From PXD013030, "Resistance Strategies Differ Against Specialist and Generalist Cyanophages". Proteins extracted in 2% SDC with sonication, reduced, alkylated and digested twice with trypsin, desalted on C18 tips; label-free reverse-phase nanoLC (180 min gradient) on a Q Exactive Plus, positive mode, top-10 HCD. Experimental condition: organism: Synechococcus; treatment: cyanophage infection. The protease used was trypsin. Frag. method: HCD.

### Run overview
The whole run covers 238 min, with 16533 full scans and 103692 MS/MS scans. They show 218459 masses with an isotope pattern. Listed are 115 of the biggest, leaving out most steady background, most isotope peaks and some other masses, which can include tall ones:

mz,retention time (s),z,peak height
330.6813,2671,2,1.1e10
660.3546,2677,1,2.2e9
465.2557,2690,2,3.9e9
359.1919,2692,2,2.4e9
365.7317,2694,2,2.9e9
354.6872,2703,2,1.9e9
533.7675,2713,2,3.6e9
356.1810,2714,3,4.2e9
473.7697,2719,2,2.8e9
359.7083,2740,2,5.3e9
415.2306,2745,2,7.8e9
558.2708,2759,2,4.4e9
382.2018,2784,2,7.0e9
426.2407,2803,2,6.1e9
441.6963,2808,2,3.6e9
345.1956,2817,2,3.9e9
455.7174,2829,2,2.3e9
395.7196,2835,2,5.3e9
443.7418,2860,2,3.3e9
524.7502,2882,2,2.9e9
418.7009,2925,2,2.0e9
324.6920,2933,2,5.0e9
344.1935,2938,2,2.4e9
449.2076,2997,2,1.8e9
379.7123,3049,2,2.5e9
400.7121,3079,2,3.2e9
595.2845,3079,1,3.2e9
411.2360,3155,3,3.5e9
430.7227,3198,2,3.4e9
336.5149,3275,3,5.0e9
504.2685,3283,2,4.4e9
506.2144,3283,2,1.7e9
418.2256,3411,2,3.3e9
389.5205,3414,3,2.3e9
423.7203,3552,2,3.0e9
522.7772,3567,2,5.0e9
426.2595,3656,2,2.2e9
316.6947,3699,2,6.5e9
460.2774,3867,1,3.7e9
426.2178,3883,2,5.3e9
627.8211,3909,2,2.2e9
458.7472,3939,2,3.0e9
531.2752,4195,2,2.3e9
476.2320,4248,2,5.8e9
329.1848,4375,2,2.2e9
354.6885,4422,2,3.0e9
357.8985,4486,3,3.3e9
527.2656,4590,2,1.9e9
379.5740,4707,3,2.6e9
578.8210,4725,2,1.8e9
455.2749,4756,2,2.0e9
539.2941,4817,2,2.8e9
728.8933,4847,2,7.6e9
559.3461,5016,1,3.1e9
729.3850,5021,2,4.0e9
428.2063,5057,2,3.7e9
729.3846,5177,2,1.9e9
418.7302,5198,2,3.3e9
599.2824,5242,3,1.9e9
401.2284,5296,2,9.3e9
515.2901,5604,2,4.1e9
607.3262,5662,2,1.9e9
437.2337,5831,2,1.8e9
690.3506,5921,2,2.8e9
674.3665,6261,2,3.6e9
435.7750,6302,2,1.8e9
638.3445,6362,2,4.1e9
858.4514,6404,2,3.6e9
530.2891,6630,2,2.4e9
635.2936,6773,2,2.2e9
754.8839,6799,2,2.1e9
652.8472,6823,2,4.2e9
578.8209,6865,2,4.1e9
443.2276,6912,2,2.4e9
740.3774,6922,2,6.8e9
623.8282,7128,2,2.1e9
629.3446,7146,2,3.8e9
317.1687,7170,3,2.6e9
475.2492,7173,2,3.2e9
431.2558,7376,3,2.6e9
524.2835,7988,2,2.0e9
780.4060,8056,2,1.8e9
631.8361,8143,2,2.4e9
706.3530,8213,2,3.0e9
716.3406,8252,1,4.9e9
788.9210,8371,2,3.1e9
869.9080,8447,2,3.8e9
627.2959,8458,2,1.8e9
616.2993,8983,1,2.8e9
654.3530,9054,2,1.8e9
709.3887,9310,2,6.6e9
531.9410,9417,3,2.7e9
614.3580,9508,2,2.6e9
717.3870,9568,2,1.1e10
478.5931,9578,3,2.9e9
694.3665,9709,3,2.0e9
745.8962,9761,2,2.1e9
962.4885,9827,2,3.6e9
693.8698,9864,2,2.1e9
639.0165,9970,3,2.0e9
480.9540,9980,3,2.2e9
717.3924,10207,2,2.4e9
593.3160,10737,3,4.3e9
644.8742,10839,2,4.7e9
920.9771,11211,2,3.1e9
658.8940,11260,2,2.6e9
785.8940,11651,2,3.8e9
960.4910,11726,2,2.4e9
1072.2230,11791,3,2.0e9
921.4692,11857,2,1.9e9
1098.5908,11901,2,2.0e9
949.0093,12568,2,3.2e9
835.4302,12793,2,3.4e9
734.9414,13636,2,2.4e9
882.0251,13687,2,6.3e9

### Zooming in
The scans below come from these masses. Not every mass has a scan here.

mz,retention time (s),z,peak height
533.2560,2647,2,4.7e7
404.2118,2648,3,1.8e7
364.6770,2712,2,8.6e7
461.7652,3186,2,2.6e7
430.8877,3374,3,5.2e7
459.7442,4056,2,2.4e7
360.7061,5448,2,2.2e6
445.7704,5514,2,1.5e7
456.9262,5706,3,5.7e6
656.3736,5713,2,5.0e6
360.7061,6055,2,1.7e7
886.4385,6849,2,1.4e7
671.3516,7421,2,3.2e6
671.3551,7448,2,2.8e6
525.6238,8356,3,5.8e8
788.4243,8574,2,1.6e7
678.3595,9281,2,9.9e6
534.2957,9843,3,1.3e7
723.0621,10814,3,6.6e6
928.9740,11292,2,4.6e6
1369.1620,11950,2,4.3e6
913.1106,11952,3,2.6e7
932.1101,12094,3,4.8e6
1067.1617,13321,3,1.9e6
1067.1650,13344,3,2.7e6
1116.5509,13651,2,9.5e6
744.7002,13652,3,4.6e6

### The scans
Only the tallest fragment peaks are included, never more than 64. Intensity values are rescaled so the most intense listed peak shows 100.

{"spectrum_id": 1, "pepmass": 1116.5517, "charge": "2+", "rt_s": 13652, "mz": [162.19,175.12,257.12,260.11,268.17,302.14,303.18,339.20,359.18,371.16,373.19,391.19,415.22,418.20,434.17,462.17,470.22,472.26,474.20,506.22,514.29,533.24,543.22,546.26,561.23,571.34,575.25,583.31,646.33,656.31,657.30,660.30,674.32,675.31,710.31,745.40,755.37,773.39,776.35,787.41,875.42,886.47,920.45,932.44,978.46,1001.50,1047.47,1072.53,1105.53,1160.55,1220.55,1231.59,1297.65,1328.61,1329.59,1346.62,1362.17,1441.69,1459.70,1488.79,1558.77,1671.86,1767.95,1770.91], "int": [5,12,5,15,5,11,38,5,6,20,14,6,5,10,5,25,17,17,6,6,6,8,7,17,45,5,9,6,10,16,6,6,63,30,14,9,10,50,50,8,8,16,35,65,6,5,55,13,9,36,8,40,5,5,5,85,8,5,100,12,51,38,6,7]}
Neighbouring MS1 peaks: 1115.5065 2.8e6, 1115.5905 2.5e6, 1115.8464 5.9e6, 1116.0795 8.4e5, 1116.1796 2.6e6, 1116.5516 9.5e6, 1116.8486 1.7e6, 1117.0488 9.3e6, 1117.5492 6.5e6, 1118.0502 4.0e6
Ions assigned: 175.12 -> y1 | 260.11 -> internal-VC[Carbamidomethyl] | 302.14 -> b3 | 303.18 -> y2 | 359.18 -> internal-VC[Carbamidomethyl]V | 373.19 -> internal-C[Carbamidomethyl]VL | 418.20 -> y3 | 434.17 -> a4 | 462.17 -> b4 | 472.26 -> internal-VC[Carbamidomethyl]VL | 474.20 -> internal-DVC[Carbamidomethyl]V | 533.24 -> a5 | 543.22 -> b5-H2O | 546.26 -> y4 | 561.23 -> b5 | 646.33 -> a6 | 656.31 -> b6-H2O | 657.30 -> y5-H2O | 674.32 -> b6 | 675.31 -> y5 | 755.37 -> b7-H2O | 773.39 -> b7 | 776.35 -> y6 | 875.42 -> y7 | 886.47 -> b8 | 932.44 -> y8 | 1001.50 -> b9 | 1047.47 -> y9 | 1072.53 -> b10 | 1160.55 -> y10 | 1231.59 -> y11 | 1328.61 -> y12-H2O | 1329.59 -> y12-NH3 | 1346.62 -> y12 | 1441.69 -> y13-H2O | 1459.70 -> y13 | 1558.77 -> y14 | 1671.86 -> y15 | 1770.91 -> y16
Putative peptide: SDVC[Carbamidomethyl]VLVIDALDGVTEQDQR
Chance of being right: 0.99

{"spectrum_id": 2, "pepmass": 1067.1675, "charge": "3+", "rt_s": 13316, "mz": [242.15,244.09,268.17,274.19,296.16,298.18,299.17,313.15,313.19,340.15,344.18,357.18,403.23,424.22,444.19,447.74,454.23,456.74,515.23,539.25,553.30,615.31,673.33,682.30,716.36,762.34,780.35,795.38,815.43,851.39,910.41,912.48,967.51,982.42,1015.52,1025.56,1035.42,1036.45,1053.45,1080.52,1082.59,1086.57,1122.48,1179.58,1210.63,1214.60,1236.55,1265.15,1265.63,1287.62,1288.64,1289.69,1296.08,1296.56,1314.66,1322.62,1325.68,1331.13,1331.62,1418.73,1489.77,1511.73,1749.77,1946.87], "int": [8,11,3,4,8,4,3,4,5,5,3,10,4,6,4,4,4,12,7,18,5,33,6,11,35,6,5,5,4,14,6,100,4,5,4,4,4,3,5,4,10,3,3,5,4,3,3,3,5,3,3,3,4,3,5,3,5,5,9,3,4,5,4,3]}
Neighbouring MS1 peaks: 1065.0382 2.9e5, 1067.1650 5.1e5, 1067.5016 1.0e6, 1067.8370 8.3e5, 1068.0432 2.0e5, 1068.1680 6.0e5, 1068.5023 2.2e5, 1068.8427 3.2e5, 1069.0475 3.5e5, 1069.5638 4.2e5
Ions assigned: 242.15 -> internal-LQ | 244.09 -> internal-QD | 268.17 -> a3 | 274.19 -> y2 | 296.16 -> b3 | 298.18 -> internal-PVT | 299.17 -> internal-QGL | 313.15 -> internal-PSGA | 313.19 -> internal-ALQ | 357.18 -> internal-LQD | 403.23 -> y3 | 424.22 -> b4 | 444.19 -> internal-PSGAM | 447.74 -> y8-H2O^2 | 454.23 -> internal-LQDP | 456.74 -> y8^2 | 515.23 -> internal-PSGAMA | 539.25 -> b5 | 615.31 -> y5 | 716.36 -> y6 | 762.34 -> b8-H2O | 780.35 -> b8 | 815.43 -> y7 | 851.39 -> b9 | 912.48 -> y8 | 982.42 -> b10 | 1025.56 -> y9 | 1036.45 -> b11-NH3 | 1053.45 -> b11 | 1082.59 -> y10 | 1122.48 -> b12-H2O | 1210.63 -> y11 | 1236.55 -> b13-NH3 | 1322.62 -> y25-NH3^2 | 1325.68 -> y12 | 1331.13 -> y25^2 | 1511.73 -> y14 | 1946.87 -> y17
Putative peptide: [Gln->pyro-Glu]-QALQDPSGAMASIC[Carbamidomethyl]QFGEDQGLPVTPDEVR
Chance of being right: 0.99

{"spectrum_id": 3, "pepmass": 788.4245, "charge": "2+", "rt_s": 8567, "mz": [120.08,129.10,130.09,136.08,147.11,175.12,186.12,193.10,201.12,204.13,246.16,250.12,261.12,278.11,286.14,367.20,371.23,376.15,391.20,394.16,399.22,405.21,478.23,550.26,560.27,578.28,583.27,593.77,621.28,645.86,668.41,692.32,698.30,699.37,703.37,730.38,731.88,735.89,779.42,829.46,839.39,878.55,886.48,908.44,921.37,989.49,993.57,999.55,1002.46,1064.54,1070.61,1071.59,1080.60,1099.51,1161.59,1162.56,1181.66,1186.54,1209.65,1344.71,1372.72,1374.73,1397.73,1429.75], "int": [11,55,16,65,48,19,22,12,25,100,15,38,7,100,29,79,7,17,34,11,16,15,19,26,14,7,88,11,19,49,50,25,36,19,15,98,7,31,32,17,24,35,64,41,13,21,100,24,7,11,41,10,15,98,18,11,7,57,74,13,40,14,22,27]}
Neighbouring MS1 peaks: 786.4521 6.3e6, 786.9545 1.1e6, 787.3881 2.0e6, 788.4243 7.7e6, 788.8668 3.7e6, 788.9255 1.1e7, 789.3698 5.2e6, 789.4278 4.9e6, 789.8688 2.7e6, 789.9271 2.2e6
Ions assigned: 129.10 -> y1-H2O | 130.09 -> y1-NH3 | 136.08 -> imm(Y) | 147.11 -> y1 | 186.12 -> y2-H2O | 204.13 -> y2 | 286.14 -> b3 | 367.20 -> y3 | 371.23 -> a4 | 399.22 -> b4 | 478.23 -> y4-H2O | 583.27 -> y5 | 645.86 -> y11^2 | 668.41 -> b6 | 698.30 -> y6 | 703.37 -> y12^2 | 731.88 -> y13^2 | 779.42 -> precursor-H2O^2 | 878.55 -> b8 | 908.44 -> y8 | 993.57 -> b9 | 1064.54 -> y9 | 1080.60 -> b10 | 1181.66 -> a11 | 1209.65 -> b11 | 1344.71 -> a12 | 1372.72 -> b12 | 1429.75 -> b13
Putative peptide: LGDLLRPLN[Deamidated]SEYGK
Chance of being right: 0.50
Not ruled out: LGDILRPLN[Deamidated]SEYGK (0.50)

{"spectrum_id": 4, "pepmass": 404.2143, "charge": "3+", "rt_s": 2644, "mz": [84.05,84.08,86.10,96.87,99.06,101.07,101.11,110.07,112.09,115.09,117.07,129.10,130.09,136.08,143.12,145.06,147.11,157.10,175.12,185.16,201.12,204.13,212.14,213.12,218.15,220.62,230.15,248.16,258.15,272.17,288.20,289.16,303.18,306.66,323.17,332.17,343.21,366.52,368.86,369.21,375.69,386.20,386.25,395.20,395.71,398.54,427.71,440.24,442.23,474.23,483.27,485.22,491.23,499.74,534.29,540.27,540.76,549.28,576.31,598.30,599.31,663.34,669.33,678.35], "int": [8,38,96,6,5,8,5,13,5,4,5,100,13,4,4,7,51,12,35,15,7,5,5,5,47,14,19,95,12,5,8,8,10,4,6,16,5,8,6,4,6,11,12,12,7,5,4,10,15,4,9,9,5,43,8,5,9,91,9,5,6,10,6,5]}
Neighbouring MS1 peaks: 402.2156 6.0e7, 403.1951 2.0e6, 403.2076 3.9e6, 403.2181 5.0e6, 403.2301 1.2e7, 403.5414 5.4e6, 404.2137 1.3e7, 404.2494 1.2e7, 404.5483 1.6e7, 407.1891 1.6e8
Ions assigned: 84.05 -> imm(Q-NH3) | 86.10 -> imm(L/I) | 101.07 -> imm(Q) | 110.07 -> imm(H) | 112.09 -> imm(R-NH3) | 175.12 -> y1 | 185.16 -> a2 | 220.62 -> y3^2 | 303.18 -> y2 | 306.66 -> y5^2 | 366.52 -> y9^3 | 398.54 -> precursor-NH3^3 | 440.24 -> y3 | 442.23 -> y7^2 | 491.23 -> y8-NH3^2 | 499.74 -> y8^2 | 540.27 -> y9-H2O^2 | 540.76 -> y9-NH3^2 | 549.28 -> y9^2 | 599.31 -> b5
Putative peptide: IVDRDTAHQR
Chance of being right: 0.99

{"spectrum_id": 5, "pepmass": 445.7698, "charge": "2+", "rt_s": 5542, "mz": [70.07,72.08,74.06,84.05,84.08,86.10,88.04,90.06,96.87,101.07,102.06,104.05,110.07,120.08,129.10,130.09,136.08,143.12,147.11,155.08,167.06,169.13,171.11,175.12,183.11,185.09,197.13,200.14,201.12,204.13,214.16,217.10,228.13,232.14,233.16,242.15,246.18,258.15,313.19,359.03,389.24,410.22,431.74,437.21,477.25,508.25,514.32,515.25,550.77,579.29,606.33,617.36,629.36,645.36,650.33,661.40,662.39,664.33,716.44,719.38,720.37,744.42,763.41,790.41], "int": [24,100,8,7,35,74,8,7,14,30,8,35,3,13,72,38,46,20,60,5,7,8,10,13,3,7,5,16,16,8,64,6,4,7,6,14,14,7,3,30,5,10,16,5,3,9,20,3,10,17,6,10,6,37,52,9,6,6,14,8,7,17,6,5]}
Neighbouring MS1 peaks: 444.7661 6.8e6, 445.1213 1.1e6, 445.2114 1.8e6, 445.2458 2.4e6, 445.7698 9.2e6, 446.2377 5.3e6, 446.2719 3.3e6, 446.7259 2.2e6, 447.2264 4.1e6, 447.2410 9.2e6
Ions assigned: 72.08 -> imm(V) | 84.08 -> imm(K-NH3) | 86.10 -> imm(L/I) | 104.05 -> imm(M) | 129.10 -> y1-H2O | 130.09 -> y1-NH3 | 147.11 -> y1 | 246.18 -> y2 | 514.32 -> b4 | 617.36 -> a5 | 645.36 -> b5 | 744.42 -> b6
Putative peptide: RILMMVK
Chance of being right: 0.95

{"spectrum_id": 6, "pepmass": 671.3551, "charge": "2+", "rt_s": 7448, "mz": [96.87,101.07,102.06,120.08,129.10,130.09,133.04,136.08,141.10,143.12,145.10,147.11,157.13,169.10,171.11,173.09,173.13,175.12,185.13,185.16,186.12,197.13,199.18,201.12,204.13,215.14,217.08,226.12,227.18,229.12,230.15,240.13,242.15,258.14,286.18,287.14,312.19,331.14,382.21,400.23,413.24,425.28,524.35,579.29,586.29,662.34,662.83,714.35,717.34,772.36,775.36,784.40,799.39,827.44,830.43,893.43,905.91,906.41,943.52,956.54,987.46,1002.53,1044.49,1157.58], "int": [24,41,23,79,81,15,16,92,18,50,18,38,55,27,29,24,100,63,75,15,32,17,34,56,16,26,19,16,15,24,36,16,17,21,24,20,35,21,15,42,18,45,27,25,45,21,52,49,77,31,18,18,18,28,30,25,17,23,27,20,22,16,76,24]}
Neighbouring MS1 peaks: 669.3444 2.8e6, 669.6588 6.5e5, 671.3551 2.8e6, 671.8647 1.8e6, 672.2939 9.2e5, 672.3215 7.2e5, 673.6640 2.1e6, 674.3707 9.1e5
Ions assigned: 101.07 -> imm(Q) | 102.06 -> imm(E) | 133.04 -> imm(C(cam)) | 157.13 -> a2 | 175.12 -> y1 | 185.13 -> b2 | 226.12 -> internal-GPA | 331.14 -> internal-LGC[Carbamidomethyl] | 400.23 -> y4 | 579.29 -> y11^2 | 586.29 -> y6 | 662.34 -> precursor-H2O^2 | 662.83 -> precursor-NH3^2 | 714.35 -> y7 | 827.44 -> y8 | 987.46 -> y9 | 1044.49 -> y10 | 1157.58 -> y11
Putative peptide: ALLGC[Carbamidomethyl]IQGEGPAR
Chance of being right: 0.99

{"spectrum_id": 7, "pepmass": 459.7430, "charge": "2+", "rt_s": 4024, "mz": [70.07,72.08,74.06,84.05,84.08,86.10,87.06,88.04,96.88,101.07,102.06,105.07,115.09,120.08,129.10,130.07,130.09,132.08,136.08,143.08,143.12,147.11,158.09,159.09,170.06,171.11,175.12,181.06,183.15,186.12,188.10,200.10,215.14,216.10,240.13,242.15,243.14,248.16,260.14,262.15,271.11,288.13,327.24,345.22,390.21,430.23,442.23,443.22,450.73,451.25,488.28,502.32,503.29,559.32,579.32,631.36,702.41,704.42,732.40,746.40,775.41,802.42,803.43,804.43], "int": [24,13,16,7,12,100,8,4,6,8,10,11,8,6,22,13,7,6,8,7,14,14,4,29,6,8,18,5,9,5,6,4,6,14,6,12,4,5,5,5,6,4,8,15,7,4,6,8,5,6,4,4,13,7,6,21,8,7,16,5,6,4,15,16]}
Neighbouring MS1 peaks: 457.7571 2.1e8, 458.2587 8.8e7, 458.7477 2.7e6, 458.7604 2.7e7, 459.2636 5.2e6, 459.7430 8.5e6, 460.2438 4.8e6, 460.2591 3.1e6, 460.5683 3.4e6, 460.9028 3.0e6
Ions assigned: 74.06 -> imm(T) | 84.05 -> imm(Q-NH3) | 86.10 -> imm(L/I) | 101.07 -> imm(Q) | 158.09 -> y1-NH3 | 159.09 -> imm(W) | 175.12 -> y1 | 260.14 -> a2 | 262.15 -> y2 | 288.13 -> b2 | 390.21 -> y3 | 450.73 -> precursor-H2O^2 | 503.29 -> y4 | 631.36 -> y5 | 732.40 -> y6
Putative peptide: WTQIQSR
Chance of being right: 0.99

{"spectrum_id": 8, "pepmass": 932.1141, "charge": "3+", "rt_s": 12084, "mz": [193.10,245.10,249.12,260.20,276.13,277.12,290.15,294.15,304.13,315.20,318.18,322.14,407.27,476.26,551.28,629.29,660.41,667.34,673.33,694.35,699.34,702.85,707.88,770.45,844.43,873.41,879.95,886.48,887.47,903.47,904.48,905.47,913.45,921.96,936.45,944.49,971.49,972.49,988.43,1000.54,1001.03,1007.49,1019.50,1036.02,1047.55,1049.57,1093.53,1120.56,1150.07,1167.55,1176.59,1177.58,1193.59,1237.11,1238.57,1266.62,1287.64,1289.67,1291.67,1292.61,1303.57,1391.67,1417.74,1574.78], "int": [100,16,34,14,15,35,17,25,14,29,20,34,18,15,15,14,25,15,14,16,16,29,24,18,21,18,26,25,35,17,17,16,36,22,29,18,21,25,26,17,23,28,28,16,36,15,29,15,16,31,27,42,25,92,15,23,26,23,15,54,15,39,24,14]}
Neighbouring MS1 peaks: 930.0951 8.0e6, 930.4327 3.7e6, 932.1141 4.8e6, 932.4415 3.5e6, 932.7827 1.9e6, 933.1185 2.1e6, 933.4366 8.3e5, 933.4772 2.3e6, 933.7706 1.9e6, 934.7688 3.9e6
Ions assigned: 260.20 -> y2 | 407.27 -> y3 | 660.41 -> y6 | 873.41 -> b8 | 886.48 -> y8-H2O | 887.47 -> y8-NH3 | 904.48 -> y8 | 988.43 -> b9 | 1019.50 -> y9 | 1120.56 -> y10 | 1177.58 -> y11 | 1292.61 -> y12 | 1303.57 -> b12 | 1391.67 -> y13
Putative peptide: ALETSQGWDPM[Oxidation]AVVDGTDEDGPVFLK at M+1
Chance of being right: 0.80
Not ruled out: another sequence or form (0.20)

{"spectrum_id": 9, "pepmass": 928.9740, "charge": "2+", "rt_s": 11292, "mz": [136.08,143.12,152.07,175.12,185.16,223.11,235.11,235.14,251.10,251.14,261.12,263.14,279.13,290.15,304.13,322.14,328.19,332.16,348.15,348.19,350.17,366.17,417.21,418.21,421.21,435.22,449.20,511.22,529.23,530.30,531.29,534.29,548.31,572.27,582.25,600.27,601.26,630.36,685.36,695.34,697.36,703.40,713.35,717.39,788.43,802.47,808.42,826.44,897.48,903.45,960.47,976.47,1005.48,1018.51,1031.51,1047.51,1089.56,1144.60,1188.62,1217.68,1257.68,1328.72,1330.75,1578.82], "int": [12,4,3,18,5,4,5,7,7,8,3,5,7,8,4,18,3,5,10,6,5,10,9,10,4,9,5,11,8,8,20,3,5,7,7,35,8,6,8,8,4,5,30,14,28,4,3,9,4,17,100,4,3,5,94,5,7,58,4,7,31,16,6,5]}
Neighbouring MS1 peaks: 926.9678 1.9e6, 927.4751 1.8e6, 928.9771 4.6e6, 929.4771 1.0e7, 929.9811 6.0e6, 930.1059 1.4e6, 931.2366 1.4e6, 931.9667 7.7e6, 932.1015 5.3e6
Ions assigned: 136.08 -> imm(Y) | 175.12 -> y1 | 235.11 -> b2 | 304.13 -> b3-H2O | 322.14 -> b3 | 418.21 -> y3 | 531.29 -> y4 | 1018.51 -> y9 | 1089.56 -> y10 | 1188.62 -> y11
Putative peptide: YASYALVAADSTILNER
Chance of being right: 0.90

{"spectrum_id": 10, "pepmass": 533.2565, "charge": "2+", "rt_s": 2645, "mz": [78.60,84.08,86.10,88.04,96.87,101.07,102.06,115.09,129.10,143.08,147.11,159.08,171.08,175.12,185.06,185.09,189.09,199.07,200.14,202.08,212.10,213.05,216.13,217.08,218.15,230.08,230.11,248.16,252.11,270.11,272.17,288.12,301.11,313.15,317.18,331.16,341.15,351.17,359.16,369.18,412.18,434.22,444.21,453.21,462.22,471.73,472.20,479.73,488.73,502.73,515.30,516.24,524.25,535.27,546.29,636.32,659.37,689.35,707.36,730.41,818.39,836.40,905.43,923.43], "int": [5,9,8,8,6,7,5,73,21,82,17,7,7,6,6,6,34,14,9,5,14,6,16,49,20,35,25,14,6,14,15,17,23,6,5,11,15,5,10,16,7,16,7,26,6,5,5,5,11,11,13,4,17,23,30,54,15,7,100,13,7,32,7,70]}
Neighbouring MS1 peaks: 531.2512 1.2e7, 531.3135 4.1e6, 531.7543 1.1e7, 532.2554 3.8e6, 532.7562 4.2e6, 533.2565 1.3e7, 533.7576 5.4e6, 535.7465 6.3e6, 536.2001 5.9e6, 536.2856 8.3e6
Ions assigned: 84.08 -> imm(K-NH3) | 102.06 -> imm(E) | 115.09 -> a2 | 129.10 -> y1-H2O | 143.08 -> b2 | 147.11 -> y1 | 159.08 -> internal-AS | 171.08 -> internal-TS-H2O | 189.09 -> internal-TS | 199.07 -> internal-SE-H2O | 200.14 -> y2-H2O | 212.10 -> b3-H2O | 217.08 -> internal-SE | 218.15 -> y2 | 230.11 -> b3 | 270.11 -> internal-ASE-H2O | 288.12 -> internal-ASE | 331.16 -> a4 | 341.15 -> b4-H2O | 359.16 -> b4 | 412.18 -> b5-H2O | 434.22 -> y4 | 453.21 -> y9-H2O^2 | 462.22 -> y9^2 | 488.73 -> y10-H2O^2 | 524.25 -> precursor-H2O^2 | 535.27 -> y5 | 636.32 -> y6 | 689.35 -> y7-H2O | 707.36 -> y7 | 818.39 -> y8-H2O | 836.40 -> y8 | 923.43 -> y9
Putative peptide: AASEATTSEAK
Chance of being right: 0.99

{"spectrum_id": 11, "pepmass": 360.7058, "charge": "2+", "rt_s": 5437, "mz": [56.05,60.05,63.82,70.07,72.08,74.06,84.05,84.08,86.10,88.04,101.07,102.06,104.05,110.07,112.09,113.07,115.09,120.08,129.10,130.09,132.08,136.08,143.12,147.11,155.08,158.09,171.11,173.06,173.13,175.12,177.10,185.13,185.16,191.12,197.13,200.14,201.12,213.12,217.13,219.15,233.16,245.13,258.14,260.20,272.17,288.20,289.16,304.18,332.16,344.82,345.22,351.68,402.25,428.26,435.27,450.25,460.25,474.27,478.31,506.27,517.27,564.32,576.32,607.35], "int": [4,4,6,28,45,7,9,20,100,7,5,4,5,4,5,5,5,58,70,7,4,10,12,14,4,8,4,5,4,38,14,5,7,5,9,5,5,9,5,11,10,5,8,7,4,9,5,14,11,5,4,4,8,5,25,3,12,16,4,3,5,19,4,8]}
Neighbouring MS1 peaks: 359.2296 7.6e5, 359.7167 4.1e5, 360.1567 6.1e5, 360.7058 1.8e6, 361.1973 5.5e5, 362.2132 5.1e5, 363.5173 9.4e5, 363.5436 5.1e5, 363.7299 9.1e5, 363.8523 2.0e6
Ions assigned: 84.05 -> imm(Q-NH3) | 84.08 -> imm(K-NH3) | 86.10 -> imm(L/I) | 101.07 -> imm(Q) | 120.08 -> imm(F) | 129.10 -> y1-H2O | 130.09 -> y1-NH3 | 147.11 -> y1 | 233.16 -> a2 | 460.25 -> b4 | 517.27 -> b5
Putative peptide: FLQAGGK
Chance of being right: 0.90

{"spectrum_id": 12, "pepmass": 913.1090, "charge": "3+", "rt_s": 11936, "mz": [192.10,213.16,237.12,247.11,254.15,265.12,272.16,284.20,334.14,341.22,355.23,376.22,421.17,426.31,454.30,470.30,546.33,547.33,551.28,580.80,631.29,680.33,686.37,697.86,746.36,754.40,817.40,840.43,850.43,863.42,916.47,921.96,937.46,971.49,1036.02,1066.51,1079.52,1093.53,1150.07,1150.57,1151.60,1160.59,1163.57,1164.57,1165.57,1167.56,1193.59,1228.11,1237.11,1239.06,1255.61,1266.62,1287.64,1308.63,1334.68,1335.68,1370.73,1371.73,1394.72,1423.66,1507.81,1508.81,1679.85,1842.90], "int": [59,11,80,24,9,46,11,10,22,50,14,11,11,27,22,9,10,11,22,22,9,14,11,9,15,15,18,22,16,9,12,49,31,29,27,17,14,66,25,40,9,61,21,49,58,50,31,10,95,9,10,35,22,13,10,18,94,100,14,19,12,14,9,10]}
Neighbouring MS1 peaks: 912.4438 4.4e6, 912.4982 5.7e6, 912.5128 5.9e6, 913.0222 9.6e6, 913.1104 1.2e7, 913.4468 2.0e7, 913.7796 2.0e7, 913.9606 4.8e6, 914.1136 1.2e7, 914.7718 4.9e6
Ions assigned: 237.12 -> a2 | 247.11 -> b2-H2O | 265.12 -> b2 | 421.17 -> b4-H2O | 551.28 -> y4 | 680.33 -> y5 | 697.86 -> y12^2 | 754.40 -> y13^2 | 840.43 -> y15^2 | 850.43 -> y7 | 921.96 -> y16^2 | 937.46 -> y8 | 971.49 -> y17^2 | 1036.02 -> y18^2 | 1066.51 -> y9 | 1093.53 -> y19^2 | 1150.07 -> y20^2 | 1150.57 -> y20^2+i | 1167.56 -> y10 | 1193.59 -> y21^2 | 1228.11 -> y22-H2O^2 | 1237.11 -> y22^2 | 1266.62 -> y11 | 1287.64 -> y23^2 | 1394.72 -> y12 | 1507.81 -> y13 | 1508.81 -> y13+i | 1679.85 -> y15 | 1842.90 -> y16
Putative peptide: YTSSLDEVYGDLKVTESGLEFQEK
Chance of being right: 0.99
Probably co-isolated: AVLGLPIPSITTADAAASR/2 at m/z 912.52, with 284.20 -> b3 | 341.22 -> b4 | 454.30 -> b5 | 863.42 -> y9 | 1160.59 -> y12 | 1370.73 -> y14

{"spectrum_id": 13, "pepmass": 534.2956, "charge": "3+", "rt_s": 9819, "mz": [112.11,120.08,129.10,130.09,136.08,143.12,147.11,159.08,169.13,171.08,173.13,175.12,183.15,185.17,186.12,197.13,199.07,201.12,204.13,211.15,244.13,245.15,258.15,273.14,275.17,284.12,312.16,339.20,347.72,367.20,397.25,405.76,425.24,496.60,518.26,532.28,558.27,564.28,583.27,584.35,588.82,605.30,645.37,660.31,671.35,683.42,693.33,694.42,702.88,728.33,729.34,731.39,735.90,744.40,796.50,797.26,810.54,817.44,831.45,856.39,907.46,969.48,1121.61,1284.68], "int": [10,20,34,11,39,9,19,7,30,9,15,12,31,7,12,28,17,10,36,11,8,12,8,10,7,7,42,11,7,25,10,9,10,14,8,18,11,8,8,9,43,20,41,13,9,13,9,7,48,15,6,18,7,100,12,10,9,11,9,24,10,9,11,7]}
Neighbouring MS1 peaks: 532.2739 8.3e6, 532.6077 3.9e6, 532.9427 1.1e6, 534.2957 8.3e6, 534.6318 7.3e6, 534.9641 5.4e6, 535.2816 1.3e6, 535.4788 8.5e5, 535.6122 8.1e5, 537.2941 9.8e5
Ions assigned: 112.11 -> a1 | 129.10 -> y1-H2O | 130.09 -> y1-NH3 | 136.08 -> imm(Y) | 147.11 -> y1 | 169.13 -> a2 | 183.15 -> internal-PL-CO | 186.12 -> y2-H2O | 197.13 -> b2 | 204.13 -> y2 | 211.15 -> internal-PL | 312.16 -> b3 | 339.20 -> b6-NH3^2 | 347.72 -> b6^2 | 367.20 -> y3 | 397.25 -> a4 | 425.24 -> b4 | 532.28 -> y9^2 | 583.27 -> y5 | 588.82 -> y10^2 | 645.37 -> y11^2 | 694.42 -> b6 | 702.88 -> y12^2 | 731.39 -> y13^2 | 907.46 -> y8
Putative peptide: [Delta:H(2)C(2)]-LGDLLRPLNSEYGK
Chance of being right: 0.40
Not ruled out: [Delta:H(2)C(2)]-LGDILRPLNSEYGK (0.40); another sequence or form (0.20)

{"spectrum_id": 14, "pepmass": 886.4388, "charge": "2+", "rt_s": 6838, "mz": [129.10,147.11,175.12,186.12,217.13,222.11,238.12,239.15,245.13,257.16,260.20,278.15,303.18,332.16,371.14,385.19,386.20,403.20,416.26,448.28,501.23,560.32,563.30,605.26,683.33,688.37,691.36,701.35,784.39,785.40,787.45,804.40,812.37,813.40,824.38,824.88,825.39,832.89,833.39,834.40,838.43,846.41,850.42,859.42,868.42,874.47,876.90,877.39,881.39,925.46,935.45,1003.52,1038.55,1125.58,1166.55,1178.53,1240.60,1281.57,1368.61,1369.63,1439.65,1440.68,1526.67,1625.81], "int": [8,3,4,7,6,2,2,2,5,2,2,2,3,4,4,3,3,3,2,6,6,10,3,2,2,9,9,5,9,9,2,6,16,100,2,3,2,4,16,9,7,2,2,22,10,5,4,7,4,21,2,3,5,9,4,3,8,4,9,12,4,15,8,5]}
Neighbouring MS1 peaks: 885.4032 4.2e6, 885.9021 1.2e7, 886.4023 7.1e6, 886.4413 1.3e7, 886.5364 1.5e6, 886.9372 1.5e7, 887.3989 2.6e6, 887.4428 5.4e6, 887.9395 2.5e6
Ions assigned: nothing assigned
Putative peptide: unassigned

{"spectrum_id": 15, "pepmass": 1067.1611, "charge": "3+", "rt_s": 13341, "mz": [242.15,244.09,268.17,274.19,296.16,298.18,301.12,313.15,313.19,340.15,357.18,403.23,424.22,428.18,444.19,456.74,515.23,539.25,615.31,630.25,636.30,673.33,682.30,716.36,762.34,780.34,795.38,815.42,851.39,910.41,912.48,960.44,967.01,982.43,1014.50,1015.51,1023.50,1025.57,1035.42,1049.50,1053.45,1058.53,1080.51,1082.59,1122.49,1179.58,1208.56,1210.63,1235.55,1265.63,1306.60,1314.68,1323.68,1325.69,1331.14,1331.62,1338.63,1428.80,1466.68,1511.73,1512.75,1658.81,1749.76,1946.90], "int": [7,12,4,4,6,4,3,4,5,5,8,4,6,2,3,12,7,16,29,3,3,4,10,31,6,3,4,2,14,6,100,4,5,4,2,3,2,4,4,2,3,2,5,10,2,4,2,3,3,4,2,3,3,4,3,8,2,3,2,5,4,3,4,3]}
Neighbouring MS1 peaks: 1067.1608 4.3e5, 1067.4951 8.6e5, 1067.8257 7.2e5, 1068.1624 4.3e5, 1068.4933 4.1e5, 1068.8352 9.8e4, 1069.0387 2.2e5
The same precursor as scan 2 and at about the same time. The peaks in common include that scan's y7, y8, y8^2, y9, y10, y11, y14 and y17.
Ions assigned: 242.15 -> internal-LQ | 244.09 -> internal-QD | 268.17 -> a3 | 274.19 -> y2 | 296.16 -> b3 | 298.18 -> internal-PVT | 301.12 -> internal-DQG | 313.15 -> internal-PSGA | 313.19 -> internal-ALQ | 357.18 -> internal-LQD | 403.23 -> y3 | 424.22 -> b4 | 428.18 -> internal-QDPS | 444.19 -> internal-PSGAM | 456.74 -> y8^2 | 515.23 -> internal-PSGAMA | 539.25 -> b5 | 615.31 -> y5 | 636.30 -> b6 | 716.36 -> y6 | 762.34 -> b8-H2O | 815.42 -> y7 | 851.39 -> b9 | 912.48 -> y8 | 982.43 -> b10 | 1025.57 -> y9 | 1082.59 -> y10 | 1122.49 -> b12-H2O | 1210.63 -> y11 | 1511.73 -> y14 | 1658.81 -> y15 | 1946.90 -> y17
Putative peptide: [Gln->pyro-Glu]-QALQDPSGAMASIC[Carbamidomethyl]QFGEDQGLPVTPDEVR
Chance of being right: 0.99

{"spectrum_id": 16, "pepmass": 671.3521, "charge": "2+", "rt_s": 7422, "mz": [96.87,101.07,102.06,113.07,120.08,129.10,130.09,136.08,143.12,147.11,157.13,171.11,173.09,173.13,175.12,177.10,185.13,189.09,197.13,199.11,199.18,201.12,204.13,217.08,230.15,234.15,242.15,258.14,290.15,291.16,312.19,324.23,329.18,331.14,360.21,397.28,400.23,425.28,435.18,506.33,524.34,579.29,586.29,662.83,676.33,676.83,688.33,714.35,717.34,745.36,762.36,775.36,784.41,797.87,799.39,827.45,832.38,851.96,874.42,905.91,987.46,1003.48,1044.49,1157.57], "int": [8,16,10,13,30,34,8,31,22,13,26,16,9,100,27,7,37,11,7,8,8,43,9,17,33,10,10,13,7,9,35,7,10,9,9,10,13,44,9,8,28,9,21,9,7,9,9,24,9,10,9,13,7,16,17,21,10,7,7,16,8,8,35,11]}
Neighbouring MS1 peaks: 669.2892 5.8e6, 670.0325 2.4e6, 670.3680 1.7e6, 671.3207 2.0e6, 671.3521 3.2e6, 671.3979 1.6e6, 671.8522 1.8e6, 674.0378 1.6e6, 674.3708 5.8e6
Same precursor as scan 6 and at about the same time. Shared peaks include that scan's y4, y6, y7, y8, y9, y10, y11 and y11^2.
Ions assigned: 101.07 -> imm(Q) | 102.06 -> imm(E) | 157.13 -> a2 | 175.12 -> y1 | 185.13 -> b2 | 331.14 -> internal-LGC[Carbamidomethyl] | 400.23 -> y4 | 579.29 -> y11^2 | 586.29 -> y6 | 714.35 -> y7 | 827.45 -> y8 | 987.46 -> y9 | 1044.49 -> y10 | 1157.57 -> y11
Putative peptide: ALLGC[Carbamidomethyl]IQGEGPAR
Chance of being right: 0.99

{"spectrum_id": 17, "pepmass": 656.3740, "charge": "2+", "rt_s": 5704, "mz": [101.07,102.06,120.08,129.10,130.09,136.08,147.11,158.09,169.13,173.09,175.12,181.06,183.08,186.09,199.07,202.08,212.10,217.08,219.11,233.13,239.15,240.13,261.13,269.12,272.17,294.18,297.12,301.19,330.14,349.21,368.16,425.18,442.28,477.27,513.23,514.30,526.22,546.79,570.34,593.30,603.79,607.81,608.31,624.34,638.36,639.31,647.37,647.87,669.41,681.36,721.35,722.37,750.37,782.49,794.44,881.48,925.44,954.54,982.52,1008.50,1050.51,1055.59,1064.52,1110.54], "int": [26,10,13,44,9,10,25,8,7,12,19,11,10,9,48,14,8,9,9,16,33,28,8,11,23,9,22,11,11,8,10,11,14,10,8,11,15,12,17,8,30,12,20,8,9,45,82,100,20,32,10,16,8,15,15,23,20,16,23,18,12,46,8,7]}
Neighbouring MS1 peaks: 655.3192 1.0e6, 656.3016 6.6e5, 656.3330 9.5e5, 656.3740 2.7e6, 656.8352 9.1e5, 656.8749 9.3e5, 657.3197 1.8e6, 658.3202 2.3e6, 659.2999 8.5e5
Ions assigned: 101.07 -> a1 | 158.09 -> y1-NH3 | 175.12 -> y1 | 239.15 -> b2-H2O | 240.13 -> b2-NH3 | 272.17 -> y2 | 442.28 -> y4 | 513.23 -> b5-NH3 | 570.34 -> y5 | 647.37 -> precursor-H2O^2 | 647.87 -> precursor-NH3^2 | 669.41 -> y6 | 782.49 -> y7 | 954.54 -> y9 | 1055.59 -> y10
Putative peptide: QKTGDIVQGLPR
Chance of being right: 0.99

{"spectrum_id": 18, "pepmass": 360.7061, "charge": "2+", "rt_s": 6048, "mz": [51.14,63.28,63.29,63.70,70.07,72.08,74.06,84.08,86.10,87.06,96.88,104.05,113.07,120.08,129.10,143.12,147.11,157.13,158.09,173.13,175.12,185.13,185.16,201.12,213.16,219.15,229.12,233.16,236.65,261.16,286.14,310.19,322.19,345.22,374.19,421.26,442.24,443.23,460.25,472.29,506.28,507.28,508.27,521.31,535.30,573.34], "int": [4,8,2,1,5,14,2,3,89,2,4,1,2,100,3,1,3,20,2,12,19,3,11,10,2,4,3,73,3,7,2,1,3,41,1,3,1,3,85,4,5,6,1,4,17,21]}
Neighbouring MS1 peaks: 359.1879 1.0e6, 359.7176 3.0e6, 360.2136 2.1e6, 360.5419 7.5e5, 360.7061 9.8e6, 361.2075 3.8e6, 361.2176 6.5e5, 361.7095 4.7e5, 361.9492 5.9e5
Ions assigned: 84.08 -> imm(K-NH3) | 86.10 -> imm(L/I) | 120.08 -> imm(F) | 129.10 -> y1-H2O | 147.11 -> y1 | 233.16 -> a2 | 261.16 -> b2 | 442.24 -> b4-H2O | 443.23 -> b4-NH3 | 460.25 -> b4 | 573.34 -> y6
Putative peptide: FLQAGGK
Chance of being right: 0.85
Not ruled out: another sequence or form (0.15)

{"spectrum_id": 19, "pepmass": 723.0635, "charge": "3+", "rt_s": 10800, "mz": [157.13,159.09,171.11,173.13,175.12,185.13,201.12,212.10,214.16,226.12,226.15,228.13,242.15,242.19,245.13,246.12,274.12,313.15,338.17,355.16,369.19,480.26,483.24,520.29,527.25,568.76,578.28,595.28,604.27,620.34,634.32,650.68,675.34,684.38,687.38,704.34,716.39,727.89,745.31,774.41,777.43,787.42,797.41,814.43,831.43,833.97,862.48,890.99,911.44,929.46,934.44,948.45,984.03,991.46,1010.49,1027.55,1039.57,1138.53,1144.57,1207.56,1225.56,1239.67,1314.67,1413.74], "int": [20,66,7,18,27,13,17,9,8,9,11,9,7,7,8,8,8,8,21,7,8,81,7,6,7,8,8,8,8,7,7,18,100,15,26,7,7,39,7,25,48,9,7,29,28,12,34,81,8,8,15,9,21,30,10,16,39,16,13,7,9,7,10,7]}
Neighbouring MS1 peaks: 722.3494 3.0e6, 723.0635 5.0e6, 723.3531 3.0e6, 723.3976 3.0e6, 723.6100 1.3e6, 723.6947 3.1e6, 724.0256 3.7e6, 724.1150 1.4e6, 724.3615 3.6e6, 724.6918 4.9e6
Ions assigned: 159.09 -> imm(W) | 171.11 -> internal-GL | 173.13 -> a2 | 175.12 -> y1 | 201.12 -> b2 | 226.15 -> internal-PK | 228.13 -> internal-GGL | 246.12 -> internal-SW-CO | 274.12 -> internal-SW | 369.19 -> b3-H2O | 483.24 -> b5-H2O | 520.29 -> y9^2 | 684.38 -> y13^2 | 727.89 -> y14^2 | 777.43 -> y15^2 | 814.43 -> y7 | 833.97 -> y16^2 | 862.48 -> y17^2 | 890.99 -> y18^2 | 984.03 -> y19^2 | 1027.55 -> y20^2 | 1039.57 -> y9
Putative peptide: LSWGGLVSGASLPKPSPVMQR
Chance of being right: 0.99

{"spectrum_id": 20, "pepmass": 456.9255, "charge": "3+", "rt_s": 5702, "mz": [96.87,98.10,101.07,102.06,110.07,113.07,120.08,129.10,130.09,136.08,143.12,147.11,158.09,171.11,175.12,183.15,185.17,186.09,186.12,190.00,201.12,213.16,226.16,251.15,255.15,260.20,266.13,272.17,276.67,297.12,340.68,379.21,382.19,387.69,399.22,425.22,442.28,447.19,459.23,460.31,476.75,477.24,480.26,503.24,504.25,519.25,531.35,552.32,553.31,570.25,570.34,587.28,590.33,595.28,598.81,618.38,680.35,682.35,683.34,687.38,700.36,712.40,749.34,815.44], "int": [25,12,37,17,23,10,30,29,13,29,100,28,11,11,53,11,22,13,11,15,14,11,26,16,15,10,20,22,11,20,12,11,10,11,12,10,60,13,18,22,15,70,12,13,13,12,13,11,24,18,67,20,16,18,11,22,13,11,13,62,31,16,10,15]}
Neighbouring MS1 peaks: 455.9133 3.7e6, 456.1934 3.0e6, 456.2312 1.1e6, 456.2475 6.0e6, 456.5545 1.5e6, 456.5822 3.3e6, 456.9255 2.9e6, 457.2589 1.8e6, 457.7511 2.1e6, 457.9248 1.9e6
Against scan 17, the neutral mass is about 57.02 Da heavier. The peaks in common include scan 17's y1, y2, y4 and y5.
Ions assigned: 101.07 -> imm(Q) | 158.09 -> a1 | 175.12 -> y1 | 186.09 -> b1 | 255.15 -> y2-NH3 | 272.17 -> y2 | 442.28 -> y4 | 553.31 -> y5-NH3 | 570.25 -> b5-NH3 | 570.34 -> y5 | 587.28 -> b5 | 682.35 -> b6-H2O | 683.34 -> b6-NH3 | 700.36 -> b6
Putative peptide: [Carbamidomethyl]-QKTGDIVQGLPR
Chance of being right: 0.70
Not ruled out: QK[Carbamidomethyl]TGDIVQGLPR (0.15); another sequence or form (0.15)

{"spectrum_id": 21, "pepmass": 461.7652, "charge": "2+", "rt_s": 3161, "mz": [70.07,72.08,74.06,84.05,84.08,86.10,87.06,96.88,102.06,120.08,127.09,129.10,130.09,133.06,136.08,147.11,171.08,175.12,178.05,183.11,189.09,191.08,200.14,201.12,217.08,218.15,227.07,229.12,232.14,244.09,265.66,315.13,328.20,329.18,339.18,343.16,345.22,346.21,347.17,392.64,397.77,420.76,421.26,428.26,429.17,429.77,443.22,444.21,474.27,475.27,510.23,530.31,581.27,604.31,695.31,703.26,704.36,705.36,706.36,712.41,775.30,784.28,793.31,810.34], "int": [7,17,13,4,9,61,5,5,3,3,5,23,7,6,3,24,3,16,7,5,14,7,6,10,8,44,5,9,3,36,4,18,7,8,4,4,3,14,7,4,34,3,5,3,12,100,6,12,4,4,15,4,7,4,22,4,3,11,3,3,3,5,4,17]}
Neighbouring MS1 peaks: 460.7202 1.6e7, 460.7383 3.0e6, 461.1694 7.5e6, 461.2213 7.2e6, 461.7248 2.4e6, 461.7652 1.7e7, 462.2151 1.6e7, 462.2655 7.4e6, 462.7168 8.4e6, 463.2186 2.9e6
Ions assigned: 72.08 -> imm(V) | 84.08 -> imm(K-NH3) | 86.10 -> imm(L/I) | 129.10 -> y1-H2O | 130.09 -> y1-NH3 | 147.11 -> y1 | 265.66 -> b4^2 | 339.18 -> b5^2 | 429.77 -> precursor-CH4SO^2 | 530.31 -> b4 | 712.41 -> b6-CH4SO
Putative peptide: RILM[Oxidation]M[Oxidation]VK
Chance of being right: 0.90

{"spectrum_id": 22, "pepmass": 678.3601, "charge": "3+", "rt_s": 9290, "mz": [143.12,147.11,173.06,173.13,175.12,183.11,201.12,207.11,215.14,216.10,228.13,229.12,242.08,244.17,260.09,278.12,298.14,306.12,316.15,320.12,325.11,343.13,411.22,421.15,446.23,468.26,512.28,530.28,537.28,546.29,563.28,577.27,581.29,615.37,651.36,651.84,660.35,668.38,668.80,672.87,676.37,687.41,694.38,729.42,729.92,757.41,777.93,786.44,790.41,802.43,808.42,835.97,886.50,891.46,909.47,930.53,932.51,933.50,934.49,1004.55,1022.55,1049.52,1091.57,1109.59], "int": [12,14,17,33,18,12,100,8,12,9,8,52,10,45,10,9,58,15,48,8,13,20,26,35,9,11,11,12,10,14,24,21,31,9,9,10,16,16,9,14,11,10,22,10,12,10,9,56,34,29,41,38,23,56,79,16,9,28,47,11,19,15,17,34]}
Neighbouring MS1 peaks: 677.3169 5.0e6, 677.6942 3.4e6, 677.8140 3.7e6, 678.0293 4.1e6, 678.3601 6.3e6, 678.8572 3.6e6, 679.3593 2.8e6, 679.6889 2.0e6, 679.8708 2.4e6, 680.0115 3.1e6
Ions assigned: 147.11 -> y1 | 173.06 -> b2 | 242.08 -> b3-H2O | 244.17 -> y2 | 260.09 -> b3 | 298.14 -> internal-LDS-H2O | 316.15 -> internal-LDS | 343.13 -> b4-H2O | 672.87 -> y13^2 | 687.41 -> y7 | 729.42 -> y14^2 | 729.92 -> y14^2+i | 777.93 -> y15-NH3^2 | 786.44 -> y15^2 | 802.43 -> y8 | 835.97 -> y16^2 | 886.50 -> y17^2 | 930.53 -> y9
Putative peptide: DGSTVNLDSLVKDGVVTSPK at M+2
Chance of being right: 0.99

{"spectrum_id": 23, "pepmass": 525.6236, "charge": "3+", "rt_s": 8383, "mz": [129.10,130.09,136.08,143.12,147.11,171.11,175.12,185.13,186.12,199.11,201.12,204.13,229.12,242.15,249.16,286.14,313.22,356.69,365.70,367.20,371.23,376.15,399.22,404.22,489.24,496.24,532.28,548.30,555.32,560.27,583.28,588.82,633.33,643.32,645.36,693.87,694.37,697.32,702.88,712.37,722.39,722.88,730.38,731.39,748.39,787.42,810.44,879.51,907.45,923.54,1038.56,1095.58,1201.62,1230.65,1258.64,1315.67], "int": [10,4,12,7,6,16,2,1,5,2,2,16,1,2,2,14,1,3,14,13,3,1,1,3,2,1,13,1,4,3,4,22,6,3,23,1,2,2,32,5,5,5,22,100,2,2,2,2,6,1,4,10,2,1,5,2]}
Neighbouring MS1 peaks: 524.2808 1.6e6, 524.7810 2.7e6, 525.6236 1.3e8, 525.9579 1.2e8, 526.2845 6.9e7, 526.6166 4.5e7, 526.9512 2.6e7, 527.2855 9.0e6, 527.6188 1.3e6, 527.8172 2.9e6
Ions assigned: 129.10 -> y1-H2O | 130.09 -> y1-NH3 | 136.08 -> imm(Y) | 143.12 -> a2 | 147.11 -> y1 | 171.11 -> b2 | 186.12 -> y2-H2O | 201.12 -> internal-DL-CO | 204.13 -> y2 | 229.12 -> internal-DL | 286.14 -> b3 | 367.20 -> y3 | 371.23 -> a4 | 399.22 -> b4 | 496.24 -> y4 | 532.28 -> y9^2 | 583.28 -> y5 | 588.82 -> y10^2 | 645.36 -> y11^2 | 693.87 -> y12-H2O^2 | 694.37 -> y12-NH3^2 | 697.32 -> y6 | 702.88 -> y12^2 | 722.39 -> y13-H2O^2 | 722.88 -> y13-NH3^2 | 731.39 -> y13^2 | 907.45 -> y8
Putative peptide: LGDLLRPLNSEYGK
Chance of being right: 0.50
Not ruled out: LGDILRPLNSEYGK (0.50)

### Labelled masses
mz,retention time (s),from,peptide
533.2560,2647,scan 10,AASEATTSEAK
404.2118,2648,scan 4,IVDRDTAHQR
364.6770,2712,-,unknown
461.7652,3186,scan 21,RILM[Oxidation]M[Oxidation]VK
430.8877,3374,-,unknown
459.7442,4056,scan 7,WTQIQSR
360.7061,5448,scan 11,FLQAGGK
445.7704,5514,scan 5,RILMMVK
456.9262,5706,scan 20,[Carbamidomethyl]-QKTGDIVQGLPR (site uncertain)
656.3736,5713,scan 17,QKTGDIVQGLPR
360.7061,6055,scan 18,FLQAGGK
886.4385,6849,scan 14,unknown
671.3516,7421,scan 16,ALLGC[Carbamidomethyl]IQGEGPAR
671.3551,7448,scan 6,ALLGC[Carbamidomethyl]IQGEGPAR
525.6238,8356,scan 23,LGDLLRPLNSEYGK (I or L uncertain)
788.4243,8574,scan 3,LGDLLRPLN[Deamidated]SEYGK (I or L uncertain)
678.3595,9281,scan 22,DGSTVNLDSLVKDGVVTSPK at M+2
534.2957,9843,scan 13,[Delta:H(2)C(2)]-LGDLLRPLNSEYGK (I or L uncertain)
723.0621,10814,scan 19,LSWGGLVSGASLPKPSPVMQR
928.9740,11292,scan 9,YASYALVAADSTILNER
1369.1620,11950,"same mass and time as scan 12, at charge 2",YTSSLDEVYGDLKVTESGLEFQEK
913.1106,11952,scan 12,YTSSLDEVYGDLKVTESGLEFQEK
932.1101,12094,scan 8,ALETSQGWDPM[Oxidation]AVVDGTDEDGPVFLK at M+1 (uncertain)
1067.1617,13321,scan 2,[Gln->pyro-Glu]-QALQDPSGAMASIC[Carbamidomethyl]QFGEDQGLPVTPDEVR
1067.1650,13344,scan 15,[Gln->pyro-Glu]-QALQDPSGAMASIC[Carbamidomethyl]QFGEDQGLPVTPDEVR
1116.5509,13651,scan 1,SDVC[Carbamidomethyl]VLVIDALDGVTEQDQR
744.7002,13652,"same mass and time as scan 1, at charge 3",SDVC[Carbamidomethyl]VLVIDALDGVTEQDQR